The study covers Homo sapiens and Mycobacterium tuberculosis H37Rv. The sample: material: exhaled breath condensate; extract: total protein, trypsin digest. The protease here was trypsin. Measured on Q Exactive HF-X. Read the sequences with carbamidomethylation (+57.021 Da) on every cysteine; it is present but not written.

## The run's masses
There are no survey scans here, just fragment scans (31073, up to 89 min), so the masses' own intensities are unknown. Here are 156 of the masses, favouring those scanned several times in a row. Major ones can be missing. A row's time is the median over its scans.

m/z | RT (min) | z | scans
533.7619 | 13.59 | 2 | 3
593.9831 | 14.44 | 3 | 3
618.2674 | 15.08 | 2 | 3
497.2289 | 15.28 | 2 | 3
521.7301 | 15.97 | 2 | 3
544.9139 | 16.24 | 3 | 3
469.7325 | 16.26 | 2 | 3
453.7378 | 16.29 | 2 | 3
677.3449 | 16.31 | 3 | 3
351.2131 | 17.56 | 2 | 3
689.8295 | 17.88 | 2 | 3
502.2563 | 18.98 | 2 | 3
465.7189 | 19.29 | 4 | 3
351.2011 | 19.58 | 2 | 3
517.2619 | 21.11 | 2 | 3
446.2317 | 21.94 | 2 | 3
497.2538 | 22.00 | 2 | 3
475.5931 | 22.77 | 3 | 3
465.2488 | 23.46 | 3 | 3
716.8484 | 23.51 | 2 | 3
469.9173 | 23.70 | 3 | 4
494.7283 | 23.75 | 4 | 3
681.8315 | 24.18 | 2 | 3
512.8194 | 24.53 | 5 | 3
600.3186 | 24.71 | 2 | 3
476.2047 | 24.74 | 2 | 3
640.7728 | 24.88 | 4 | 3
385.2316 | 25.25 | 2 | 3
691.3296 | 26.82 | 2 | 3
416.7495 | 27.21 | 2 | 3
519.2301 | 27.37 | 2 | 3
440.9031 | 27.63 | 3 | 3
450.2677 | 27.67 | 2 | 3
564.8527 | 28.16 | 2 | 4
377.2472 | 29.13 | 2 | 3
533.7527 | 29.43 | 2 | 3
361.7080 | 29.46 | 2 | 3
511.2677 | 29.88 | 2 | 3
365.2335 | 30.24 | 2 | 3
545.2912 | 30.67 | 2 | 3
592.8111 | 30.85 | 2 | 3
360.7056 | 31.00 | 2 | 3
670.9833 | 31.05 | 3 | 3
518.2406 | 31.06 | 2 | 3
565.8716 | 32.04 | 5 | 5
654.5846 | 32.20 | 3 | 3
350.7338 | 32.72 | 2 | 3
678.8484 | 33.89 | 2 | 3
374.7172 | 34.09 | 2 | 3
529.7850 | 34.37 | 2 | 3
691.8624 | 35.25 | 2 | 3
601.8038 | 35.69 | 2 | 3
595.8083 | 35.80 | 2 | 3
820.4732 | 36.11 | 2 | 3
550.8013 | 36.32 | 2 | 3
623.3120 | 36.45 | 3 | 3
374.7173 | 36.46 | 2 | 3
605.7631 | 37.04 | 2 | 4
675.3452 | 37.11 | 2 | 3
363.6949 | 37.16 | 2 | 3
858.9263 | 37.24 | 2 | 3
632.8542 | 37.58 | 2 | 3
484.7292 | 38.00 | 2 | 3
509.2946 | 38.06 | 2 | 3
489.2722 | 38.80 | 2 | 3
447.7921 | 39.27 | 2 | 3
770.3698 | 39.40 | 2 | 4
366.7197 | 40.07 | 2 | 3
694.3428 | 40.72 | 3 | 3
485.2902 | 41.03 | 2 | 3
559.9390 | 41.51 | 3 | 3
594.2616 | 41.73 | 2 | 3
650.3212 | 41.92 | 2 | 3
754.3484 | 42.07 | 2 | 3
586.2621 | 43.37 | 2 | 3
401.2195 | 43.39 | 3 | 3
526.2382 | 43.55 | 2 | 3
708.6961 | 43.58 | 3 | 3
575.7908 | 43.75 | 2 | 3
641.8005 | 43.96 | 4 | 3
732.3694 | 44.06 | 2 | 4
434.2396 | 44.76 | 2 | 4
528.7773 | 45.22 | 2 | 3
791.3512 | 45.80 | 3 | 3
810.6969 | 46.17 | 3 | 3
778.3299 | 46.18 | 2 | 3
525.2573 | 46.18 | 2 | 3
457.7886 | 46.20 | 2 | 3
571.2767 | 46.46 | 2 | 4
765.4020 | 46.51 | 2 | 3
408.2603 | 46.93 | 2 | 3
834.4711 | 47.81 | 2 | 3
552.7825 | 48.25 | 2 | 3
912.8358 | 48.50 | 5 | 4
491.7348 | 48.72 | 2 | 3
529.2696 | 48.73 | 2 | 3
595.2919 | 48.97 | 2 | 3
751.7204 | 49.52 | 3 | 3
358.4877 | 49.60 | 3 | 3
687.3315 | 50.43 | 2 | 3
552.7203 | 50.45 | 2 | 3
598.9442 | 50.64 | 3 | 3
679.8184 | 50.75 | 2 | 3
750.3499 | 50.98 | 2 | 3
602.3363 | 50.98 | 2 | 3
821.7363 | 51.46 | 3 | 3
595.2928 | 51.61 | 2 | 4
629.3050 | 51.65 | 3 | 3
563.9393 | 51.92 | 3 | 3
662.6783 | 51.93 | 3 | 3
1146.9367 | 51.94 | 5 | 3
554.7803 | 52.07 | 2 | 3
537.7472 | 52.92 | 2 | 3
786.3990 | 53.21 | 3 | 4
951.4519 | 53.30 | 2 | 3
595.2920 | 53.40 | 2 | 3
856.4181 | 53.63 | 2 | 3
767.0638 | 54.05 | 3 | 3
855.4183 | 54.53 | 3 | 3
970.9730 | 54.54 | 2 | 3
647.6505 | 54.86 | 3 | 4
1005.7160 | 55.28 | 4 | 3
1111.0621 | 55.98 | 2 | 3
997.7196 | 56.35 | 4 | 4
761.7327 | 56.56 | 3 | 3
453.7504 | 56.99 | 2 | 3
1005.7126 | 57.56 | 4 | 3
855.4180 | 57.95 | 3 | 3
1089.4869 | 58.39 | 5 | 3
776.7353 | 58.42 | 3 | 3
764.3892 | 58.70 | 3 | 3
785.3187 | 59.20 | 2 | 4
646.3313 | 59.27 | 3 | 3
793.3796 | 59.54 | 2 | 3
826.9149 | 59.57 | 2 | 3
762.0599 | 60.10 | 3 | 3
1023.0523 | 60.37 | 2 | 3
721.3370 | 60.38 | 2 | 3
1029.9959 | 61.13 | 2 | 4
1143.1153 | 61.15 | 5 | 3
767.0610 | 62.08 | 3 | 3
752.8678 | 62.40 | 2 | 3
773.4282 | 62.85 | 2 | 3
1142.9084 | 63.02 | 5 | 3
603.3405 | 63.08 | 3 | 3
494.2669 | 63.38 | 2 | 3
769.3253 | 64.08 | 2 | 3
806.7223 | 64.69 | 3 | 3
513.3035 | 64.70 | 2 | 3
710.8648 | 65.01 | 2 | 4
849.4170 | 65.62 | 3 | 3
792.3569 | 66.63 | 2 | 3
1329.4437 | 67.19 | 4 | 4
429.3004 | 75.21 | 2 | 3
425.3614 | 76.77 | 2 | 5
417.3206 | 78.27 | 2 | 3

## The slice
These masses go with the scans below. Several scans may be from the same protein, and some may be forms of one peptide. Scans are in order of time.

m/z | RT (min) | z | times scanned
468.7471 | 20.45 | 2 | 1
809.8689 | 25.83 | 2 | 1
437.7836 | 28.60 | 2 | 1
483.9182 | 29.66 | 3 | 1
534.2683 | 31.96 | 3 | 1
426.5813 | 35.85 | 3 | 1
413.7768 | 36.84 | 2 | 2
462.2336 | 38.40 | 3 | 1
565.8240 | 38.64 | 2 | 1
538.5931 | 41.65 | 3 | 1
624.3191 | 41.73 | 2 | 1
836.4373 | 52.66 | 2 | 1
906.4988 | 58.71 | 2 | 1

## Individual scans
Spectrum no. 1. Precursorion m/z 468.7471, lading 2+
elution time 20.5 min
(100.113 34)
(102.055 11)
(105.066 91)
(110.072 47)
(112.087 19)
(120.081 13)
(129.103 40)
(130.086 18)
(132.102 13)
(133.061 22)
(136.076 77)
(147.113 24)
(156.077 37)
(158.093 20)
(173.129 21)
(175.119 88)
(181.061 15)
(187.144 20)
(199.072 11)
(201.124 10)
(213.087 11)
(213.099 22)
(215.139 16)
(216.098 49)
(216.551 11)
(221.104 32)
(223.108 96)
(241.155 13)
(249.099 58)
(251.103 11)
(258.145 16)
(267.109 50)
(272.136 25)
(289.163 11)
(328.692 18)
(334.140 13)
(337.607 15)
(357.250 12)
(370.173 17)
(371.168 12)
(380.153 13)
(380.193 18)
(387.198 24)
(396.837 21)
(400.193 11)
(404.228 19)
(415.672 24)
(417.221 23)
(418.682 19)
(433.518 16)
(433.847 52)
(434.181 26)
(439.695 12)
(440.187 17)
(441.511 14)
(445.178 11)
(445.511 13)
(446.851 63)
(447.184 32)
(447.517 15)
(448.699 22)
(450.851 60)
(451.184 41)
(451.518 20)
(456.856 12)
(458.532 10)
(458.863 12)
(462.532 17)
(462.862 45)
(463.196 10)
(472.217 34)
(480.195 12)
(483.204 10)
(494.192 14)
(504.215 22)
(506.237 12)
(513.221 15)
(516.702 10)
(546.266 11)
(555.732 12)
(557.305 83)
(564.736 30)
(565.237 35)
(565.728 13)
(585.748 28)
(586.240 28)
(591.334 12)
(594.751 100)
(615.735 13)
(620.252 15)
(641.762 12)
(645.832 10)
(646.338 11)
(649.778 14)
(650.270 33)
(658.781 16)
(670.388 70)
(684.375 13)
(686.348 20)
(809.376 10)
Sequence: EHLGLPDR (0.98)
Fragment matches:
175.119	y1
387.198	y3
557.305	y5
670.388	y6
404.228	y7²⁺
267.109	b2
380.193	b3
158.093	y1-NH3
272.136	y2-H2O
370.173	y3-NH3
249.099	b2-H2O
102.055	a1
110.072	imm(H)
112.087	imm(R-NH3)

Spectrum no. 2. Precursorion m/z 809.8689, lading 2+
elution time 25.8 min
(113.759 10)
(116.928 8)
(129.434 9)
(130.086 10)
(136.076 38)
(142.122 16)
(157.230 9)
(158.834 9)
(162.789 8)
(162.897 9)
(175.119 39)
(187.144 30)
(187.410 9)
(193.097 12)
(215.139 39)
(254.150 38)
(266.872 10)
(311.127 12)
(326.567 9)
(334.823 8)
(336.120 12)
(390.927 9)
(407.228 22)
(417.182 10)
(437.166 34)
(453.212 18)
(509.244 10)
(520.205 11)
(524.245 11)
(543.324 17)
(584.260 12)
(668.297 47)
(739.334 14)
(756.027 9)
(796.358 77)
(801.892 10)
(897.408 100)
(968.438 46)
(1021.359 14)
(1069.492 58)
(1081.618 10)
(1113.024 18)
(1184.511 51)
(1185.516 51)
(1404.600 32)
Sequence: ITGYDTATGAGSAYDR (0.99)
Fragment matches:
175.119	y1
453.212	y3
524.245	y4
668.297	y6
739.334	y7
796.358	y8
897.408	y9
968.438	y10
1069.492	y11
1184.511	y12
1404.600	y14
215.139	b2
254.150	b3-H2O
187.144	a2
336.120	GYD internal
437.166	TGYD internal
136.076	imm(Y)
1185.516	y12+i

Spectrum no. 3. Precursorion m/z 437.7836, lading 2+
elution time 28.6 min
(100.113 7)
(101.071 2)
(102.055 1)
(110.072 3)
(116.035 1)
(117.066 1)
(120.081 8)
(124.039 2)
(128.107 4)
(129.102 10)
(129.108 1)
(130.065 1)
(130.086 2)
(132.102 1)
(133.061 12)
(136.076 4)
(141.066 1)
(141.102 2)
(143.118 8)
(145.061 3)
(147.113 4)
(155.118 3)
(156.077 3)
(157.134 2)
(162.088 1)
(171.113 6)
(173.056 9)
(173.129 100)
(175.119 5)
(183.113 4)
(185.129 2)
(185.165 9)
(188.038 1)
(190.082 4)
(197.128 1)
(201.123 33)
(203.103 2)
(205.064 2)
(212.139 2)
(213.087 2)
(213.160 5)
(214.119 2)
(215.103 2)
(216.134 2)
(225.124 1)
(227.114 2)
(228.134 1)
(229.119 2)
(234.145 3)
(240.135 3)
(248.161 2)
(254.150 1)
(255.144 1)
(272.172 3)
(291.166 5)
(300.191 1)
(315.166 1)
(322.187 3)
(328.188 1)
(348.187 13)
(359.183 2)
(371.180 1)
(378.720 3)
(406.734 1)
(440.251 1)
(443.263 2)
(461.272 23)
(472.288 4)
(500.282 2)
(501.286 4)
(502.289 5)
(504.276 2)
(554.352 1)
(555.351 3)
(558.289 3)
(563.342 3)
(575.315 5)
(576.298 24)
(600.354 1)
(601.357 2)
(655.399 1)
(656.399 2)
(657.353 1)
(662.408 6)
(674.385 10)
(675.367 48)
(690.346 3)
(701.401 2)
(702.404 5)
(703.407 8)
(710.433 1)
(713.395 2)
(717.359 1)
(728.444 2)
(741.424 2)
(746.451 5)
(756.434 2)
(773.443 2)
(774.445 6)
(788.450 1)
Sequence: VLVTTLTK (0.45)
Fragment matches:
147.113	y1
248.161	y2
563.342	y5
662.408	y6
213.160	b2
129.102	y1-H2O
130.086	y1-NH3
185.165	a2

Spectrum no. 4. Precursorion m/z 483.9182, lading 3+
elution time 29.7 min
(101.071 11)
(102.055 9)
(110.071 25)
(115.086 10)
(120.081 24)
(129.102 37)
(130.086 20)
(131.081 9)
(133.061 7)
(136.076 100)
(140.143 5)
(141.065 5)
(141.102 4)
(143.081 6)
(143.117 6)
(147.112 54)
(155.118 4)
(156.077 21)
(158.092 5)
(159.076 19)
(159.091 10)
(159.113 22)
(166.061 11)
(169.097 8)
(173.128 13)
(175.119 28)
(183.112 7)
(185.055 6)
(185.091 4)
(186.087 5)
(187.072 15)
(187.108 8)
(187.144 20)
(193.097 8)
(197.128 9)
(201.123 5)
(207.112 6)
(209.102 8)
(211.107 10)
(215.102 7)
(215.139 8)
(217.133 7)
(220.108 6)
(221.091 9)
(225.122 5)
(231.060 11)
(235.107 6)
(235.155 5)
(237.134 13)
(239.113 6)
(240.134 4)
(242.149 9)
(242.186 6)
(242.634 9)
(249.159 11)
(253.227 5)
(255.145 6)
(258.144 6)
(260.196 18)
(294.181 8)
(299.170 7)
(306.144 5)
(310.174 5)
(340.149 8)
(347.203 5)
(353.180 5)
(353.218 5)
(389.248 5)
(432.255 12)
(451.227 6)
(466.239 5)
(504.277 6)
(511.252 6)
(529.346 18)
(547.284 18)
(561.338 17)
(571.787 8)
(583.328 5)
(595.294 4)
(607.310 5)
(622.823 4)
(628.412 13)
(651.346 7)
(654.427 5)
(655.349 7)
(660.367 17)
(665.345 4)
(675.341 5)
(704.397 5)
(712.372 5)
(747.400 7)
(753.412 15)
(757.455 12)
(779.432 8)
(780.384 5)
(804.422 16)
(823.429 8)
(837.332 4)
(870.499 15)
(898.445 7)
Sequence: VHAPFWEVHATR (0.90)
Fragment matches:
175.119	y1
347.203	y3
242.634	y4²⁺
583.328	y5
712.372	y6
898.445	y7
571.787	y9²⁺
607.310	y10²⁺
237.134	b2
158.092	y1-NH3
102.055	imm(E)
110.071	imm(H)
120.081	imm(F)
159.091	imm(W)
Apparently also in the isolation window: ADEFDITR (2+, m/z 483.73): b2 187.072, y3 389.248, y4 504.277, y5 651.346, y6 780.384

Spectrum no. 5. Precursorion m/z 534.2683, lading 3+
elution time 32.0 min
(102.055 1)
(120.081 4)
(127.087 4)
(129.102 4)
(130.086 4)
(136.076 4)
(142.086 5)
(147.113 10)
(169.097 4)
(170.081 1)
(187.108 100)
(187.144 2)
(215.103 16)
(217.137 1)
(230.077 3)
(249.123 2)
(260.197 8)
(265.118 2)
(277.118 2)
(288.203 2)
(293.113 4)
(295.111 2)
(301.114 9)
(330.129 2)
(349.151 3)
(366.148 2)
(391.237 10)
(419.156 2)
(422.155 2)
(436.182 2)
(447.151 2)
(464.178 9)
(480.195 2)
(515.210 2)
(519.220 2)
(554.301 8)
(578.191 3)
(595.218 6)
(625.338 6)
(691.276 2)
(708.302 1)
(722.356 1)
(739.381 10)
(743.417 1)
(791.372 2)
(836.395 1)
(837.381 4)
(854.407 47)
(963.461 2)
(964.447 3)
Sequence: AGEGVSYGHTWIAPR (0.60)
Fragment matches:
743.417	y6
625.338	y5-NH3
102.055	imm(E)
136.076	imm(Y)
Apparently also in the isolation window: DVDNAYMIK (2+, m/z 534.75): y1 147.113, b2 215.103, y2 260.197, b3 330.129, y3 391.237, b5 515.210, y4 554.301, y6 739.381, y7 854.407

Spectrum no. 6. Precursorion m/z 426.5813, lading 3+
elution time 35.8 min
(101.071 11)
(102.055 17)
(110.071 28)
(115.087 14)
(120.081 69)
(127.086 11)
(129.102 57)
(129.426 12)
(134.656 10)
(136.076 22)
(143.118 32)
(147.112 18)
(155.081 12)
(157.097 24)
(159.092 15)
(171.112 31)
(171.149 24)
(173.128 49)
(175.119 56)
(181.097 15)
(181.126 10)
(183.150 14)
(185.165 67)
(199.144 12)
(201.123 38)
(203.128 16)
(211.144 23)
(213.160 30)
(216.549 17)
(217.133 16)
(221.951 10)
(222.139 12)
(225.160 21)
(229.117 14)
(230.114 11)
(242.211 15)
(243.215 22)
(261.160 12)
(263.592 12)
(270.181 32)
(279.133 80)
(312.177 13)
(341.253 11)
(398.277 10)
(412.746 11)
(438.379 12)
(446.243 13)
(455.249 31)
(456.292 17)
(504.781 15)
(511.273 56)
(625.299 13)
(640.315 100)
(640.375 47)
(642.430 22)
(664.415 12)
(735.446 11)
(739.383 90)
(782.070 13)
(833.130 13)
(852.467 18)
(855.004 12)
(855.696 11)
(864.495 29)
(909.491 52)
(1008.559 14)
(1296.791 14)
Sequence: LGVVGLVEAQHR (0.99)
Fragment matches:
175.119	y1
312.177	y2
511.273	y4
640.315	y5
739.383	y6
852.467	y7
909.491	y8
455.249	y8²⁺
1008.559	y9
504.781	y9²⁺
171.112	b2
270.181	b3
446.243	y8-H2O²⁺
143.118	a2
101.071	imm(Q)
102.055	imm(E)
110.071	imm(H)

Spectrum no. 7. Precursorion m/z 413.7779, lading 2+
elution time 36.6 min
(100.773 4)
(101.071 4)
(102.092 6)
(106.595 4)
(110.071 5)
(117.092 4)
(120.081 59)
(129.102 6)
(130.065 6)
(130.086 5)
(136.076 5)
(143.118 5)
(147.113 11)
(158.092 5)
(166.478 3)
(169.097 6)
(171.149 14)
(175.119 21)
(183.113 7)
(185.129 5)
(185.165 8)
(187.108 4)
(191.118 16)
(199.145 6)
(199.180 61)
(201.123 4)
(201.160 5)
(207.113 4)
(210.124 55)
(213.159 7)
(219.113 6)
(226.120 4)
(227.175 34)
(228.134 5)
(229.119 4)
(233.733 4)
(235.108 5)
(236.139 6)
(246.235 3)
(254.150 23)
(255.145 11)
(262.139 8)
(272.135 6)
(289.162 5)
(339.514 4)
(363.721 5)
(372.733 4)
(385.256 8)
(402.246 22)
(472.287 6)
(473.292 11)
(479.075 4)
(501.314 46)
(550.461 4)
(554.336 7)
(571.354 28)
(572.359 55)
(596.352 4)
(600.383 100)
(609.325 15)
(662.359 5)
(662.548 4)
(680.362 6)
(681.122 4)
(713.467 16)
Sequence: LLVVINR (0.99)
Fragment matches:
175.119	y1
289.162	y2
402.246	y3
501.314	y4
600.383	y5
713.467	y6
227.175	b2
158.092	y1-NH3
272.135	y2-NH3
199.180	a2

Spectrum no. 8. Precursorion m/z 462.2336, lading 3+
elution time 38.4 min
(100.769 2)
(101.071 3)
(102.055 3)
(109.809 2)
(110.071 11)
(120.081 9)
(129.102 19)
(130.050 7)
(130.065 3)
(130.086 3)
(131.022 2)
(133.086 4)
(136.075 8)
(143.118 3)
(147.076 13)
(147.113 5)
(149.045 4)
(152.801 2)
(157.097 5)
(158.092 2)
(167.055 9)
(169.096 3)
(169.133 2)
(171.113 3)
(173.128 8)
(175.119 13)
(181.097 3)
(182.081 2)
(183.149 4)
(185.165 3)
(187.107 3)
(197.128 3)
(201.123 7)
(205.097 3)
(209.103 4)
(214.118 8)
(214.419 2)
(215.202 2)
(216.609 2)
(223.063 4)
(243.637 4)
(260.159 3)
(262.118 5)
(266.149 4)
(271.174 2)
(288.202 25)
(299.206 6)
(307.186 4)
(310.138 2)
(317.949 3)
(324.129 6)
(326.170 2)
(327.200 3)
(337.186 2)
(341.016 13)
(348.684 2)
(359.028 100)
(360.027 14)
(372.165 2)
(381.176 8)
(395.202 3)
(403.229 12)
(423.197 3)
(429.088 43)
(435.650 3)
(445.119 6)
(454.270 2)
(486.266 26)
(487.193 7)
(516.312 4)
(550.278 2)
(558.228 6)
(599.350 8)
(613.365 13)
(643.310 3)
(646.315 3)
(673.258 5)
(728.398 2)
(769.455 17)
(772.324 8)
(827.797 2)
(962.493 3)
Sequence: VDAHYADPLDLR (0.99)
Fragment matches:
175.119	y1
288.202	y2
403.229	y3
516.312	y4
613.365	y5
307.186	y5²⁺
728.398	y6
962.493	y8
550.278	y9²⁺
643.310	y11²⁺
423.197	b4
772.324	b7
158.092	y1-NH3
271.174	y2-NH3
187.107	a2
395.202	a4
324.129	DAH internal
326.170	DPL internal
372.165	AHY internal
487.193	DAHY internal
110.071	imm(H)
136.075	imm(Y)

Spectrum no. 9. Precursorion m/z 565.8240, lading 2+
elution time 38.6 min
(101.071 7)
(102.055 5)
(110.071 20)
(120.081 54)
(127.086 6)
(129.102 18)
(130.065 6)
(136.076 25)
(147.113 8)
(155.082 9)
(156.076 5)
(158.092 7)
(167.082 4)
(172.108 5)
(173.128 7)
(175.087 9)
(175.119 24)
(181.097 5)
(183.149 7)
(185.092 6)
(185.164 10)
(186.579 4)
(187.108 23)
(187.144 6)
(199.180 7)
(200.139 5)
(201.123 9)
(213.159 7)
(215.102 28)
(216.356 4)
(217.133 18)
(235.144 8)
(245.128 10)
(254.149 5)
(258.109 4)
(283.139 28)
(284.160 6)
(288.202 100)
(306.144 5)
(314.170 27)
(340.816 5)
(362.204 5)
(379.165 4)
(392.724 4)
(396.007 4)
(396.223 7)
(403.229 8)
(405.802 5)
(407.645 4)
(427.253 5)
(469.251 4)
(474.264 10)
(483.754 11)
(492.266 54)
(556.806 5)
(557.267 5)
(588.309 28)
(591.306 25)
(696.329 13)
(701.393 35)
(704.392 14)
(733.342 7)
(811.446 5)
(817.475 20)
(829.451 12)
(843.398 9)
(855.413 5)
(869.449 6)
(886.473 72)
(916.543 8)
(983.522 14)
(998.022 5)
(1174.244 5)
Sequence: DVVLLGATGTGK (0.99)
Fragment matches:
147.113	y1
362.204	y4
591.306	y7
704.392	y8
817.475	y9
916.543	y10
215.102	b2
314.170	b3
427.253	b4
129.102	y1-H2O
187.108	a2
Apparently also in the isolation window: FPGQLNADLR (2+, m/z 565.80): y1 175.119, b2 245.128, y2 288.202, y3 403.229, y4 474.264, y5 588.309, y6 701.393, y7 829.451, b8 843.398, y8 886.473, y9 983.522

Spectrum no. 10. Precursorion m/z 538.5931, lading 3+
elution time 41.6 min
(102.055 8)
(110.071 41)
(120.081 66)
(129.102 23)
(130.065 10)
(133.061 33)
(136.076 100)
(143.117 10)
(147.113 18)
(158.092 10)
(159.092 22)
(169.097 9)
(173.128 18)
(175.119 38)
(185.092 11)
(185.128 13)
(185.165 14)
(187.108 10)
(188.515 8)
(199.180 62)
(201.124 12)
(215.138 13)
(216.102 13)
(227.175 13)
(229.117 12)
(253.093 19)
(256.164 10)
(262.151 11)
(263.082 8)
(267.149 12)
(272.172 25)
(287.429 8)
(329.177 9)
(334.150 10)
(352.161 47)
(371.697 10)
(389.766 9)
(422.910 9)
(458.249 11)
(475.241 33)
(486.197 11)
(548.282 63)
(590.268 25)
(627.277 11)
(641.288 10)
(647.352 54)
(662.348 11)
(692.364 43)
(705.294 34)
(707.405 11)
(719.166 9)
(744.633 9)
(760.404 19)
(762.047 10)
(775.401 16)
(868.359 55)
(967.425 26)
Sequence: HDVPVVVYDDWNR (0.99)
Fragment matches:
175.119	y1
475.241	y3
590.268	y4
705.294	y5
868.359	y6
967.425	y7
253.093	b2
352.161	b3
548.282	b5
647.352	b6
158.092	y1-NH3
334.150	b3-H2O
110.071	imm(H)
136.076	imm(Y)
159.092	imm(W)

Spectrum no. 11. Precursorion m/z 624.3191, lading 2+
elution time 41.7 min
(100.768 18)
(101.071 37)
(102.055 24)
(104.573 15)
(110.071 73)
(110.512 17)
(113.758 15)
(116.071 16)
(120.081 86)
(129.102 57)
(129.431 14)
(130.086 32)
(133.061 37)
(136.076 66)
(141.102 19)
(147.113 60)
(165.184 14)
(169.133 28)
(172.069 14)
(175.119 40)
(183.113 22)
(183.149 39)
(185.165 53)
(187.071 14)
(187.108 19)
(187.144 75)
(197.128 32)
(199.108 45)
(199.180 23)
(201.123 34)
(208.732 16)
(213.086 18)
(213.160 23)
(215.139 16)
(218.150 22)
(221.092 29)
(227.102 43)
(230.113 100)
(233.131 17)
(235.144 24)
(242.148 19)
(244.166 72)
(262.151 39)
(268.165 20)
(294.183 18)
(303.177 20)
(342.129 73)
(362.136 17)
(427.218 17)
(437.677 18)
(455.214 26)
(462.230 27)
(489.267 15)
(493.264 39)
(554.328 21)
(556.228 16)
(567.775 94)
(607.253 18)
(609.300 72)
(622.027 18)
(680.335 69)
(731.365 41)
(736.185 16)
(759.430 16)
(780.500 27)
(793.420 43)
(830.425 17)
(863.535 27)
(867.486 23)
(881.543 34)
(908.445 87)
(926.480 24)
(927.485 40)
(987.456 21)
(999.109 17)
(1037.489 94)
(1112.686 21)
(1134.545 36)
Sequence: IPEDLAFAESR (0.99)
Fragment matches:
175.119	y1
262.151	y2
462.230	y4
609.300	y5
680.335	y6
793.420	y7
908.445	y8
1037.489	y9
1134.545	y10
567.775	y10²⁺
455.214	b4
183.149	a2
427.218	a4
342.129	PED internal
102.055	imm(E)
120.081	imm(F)

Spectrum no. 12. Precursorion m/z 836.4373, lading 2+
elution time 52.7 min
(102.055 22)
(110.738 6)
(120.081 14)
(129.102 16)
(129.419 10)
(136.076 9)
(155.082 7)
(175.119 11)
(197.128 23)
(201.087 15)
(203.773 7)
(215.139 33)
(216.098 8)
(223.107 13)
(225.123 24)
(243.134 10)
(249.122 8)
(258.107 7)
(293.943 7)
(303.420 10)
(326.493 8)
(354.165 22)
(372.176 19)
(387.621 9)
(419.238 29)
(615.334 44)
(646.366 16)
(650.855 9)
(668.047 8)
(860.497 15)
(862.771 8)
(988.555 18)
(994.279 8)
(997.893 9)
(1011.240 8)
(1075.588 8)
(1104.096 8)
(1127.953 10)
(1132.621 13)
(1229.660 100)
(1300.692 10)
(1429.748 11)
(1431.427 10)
Sequence: EIEAPGSGATLQVPFR (0.99)
Fragment matches:
175.119	y1
419.238	y3
646.366	y5
860.497	y7
988.555	y9
1075.588	y10
1132.621	y11
1229.660	y12
615.334	y12²⁺
1300.692	y13
650.855	y13²⁺
1429.748	y14
243.134	b2
372.176	b3
225.123	b2-H2O
354.165	b3-H2O
102.055	a1
215.139	a2
155.082	PG internal
197.128	VP internal
201.087	EA internal
216.098	SGA internal
120.081	imm(F)

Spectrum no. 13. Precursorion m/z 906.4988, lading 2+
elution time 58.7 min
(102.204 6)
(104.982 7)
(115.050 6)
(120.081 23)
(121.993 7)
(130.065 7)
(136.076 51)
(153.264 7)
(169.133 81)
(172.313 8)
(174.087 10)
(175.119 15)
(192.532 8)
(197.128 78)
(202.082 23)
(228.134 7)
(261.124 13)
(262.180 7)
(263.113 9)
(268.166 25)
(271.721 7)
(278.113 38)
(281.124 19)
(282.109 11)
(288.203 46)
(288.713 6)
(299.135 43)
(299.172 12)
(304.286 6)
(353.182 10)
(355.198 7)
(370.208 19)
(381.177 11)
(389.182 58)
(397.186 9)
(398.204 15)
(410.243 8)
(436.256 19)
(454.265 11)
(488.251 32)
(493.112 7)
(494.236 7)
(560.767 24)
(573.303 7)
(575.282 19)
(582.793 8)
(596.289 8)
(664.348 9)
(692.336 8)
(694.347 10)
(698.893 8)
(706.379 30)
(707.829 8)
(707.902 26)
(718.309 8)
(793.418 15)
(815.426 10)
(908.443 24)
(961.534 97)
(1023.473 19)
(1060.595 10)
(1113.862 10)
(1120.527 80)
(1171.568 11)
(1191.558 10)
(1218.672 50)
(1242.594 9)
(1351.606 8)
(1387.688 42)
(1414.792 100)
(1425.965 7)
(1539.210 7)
Sequence: NSPVPVGTVPIYQALEK (0.90)
Fragment matches:
961.534	y8
1060.595	y9
1218.672	y11
1414.792	y13
707.902	y13²⁺
202.082	b2
299.135	b3
398.204	b4
698.893	y13-H2O²⁺
281.124	b3-H2O
282.109	b3-NH3
381.177	b4-NH3
174.087	a2
370.208	a4
355.198	PVGT internal
454.265	PVGTV internal
573.303	PIYQA internal
136.076	imm(Y)

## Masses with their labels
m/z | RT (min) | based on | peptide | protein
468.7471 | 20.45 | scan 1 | EHLGLPDR | thiC
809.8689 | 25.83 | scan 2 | ITGYDTATGAGSAYDR | Rv2567 (or a close relative)
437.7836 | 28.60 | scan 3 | VLVTTLTK (only a guess) | uvrB, if the peptide is right
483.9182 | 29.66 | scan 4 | VHAPFWEVHATR | Methyltransferase domain-containing protein (I6Y1G8)
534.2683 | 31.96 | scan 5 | AGEGVSYGHTWIAPR (uncertain) | alr, if the peptide is right
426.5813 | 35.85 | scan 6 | LGVVGLVEAQHR | Rv2567 (or a close relative)
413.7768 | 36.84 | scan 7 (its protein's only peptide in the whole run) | LLVVINR | Rv2923c (rests on one peptide)
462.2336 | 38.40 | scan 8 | VDAHYADPLDLR | Rv2567 (or a close relative)
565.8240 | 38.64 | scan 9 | DVVLLGATGTGK | uvrB
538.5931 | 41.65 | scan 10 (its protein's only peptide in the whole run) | HDVPVVVYDDWNR | sseB (rests on one peptide)
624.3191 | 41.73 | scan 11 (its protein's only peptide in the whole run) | IPEDLAFAESR | ureC (rests on one peptide)
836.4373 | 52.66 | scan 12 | EIEAPGSGATLQVPFR | thiC
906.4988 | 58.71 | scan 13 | NSPVPVGTVPIYQALEK | thiC

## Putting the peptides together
- Scans 1, 12 and 13: 3 peptides of Phosphomethylpyrimidine synthase (thiC, P9WG79, Mycobacterium tuberculosis). These scans cover residues 23-38, 193-209 and 407-414 of its 547 residues.
- Scans 2, 6 and 8: 3 peptides of Uncharacterized protein Rv2567 (Rv2567, P9WL97, Mycobacterium tuberculosis). These scans cover residues 317-328, 333-344 and 594-609 of its 884 residues. Each could also come from a close relative.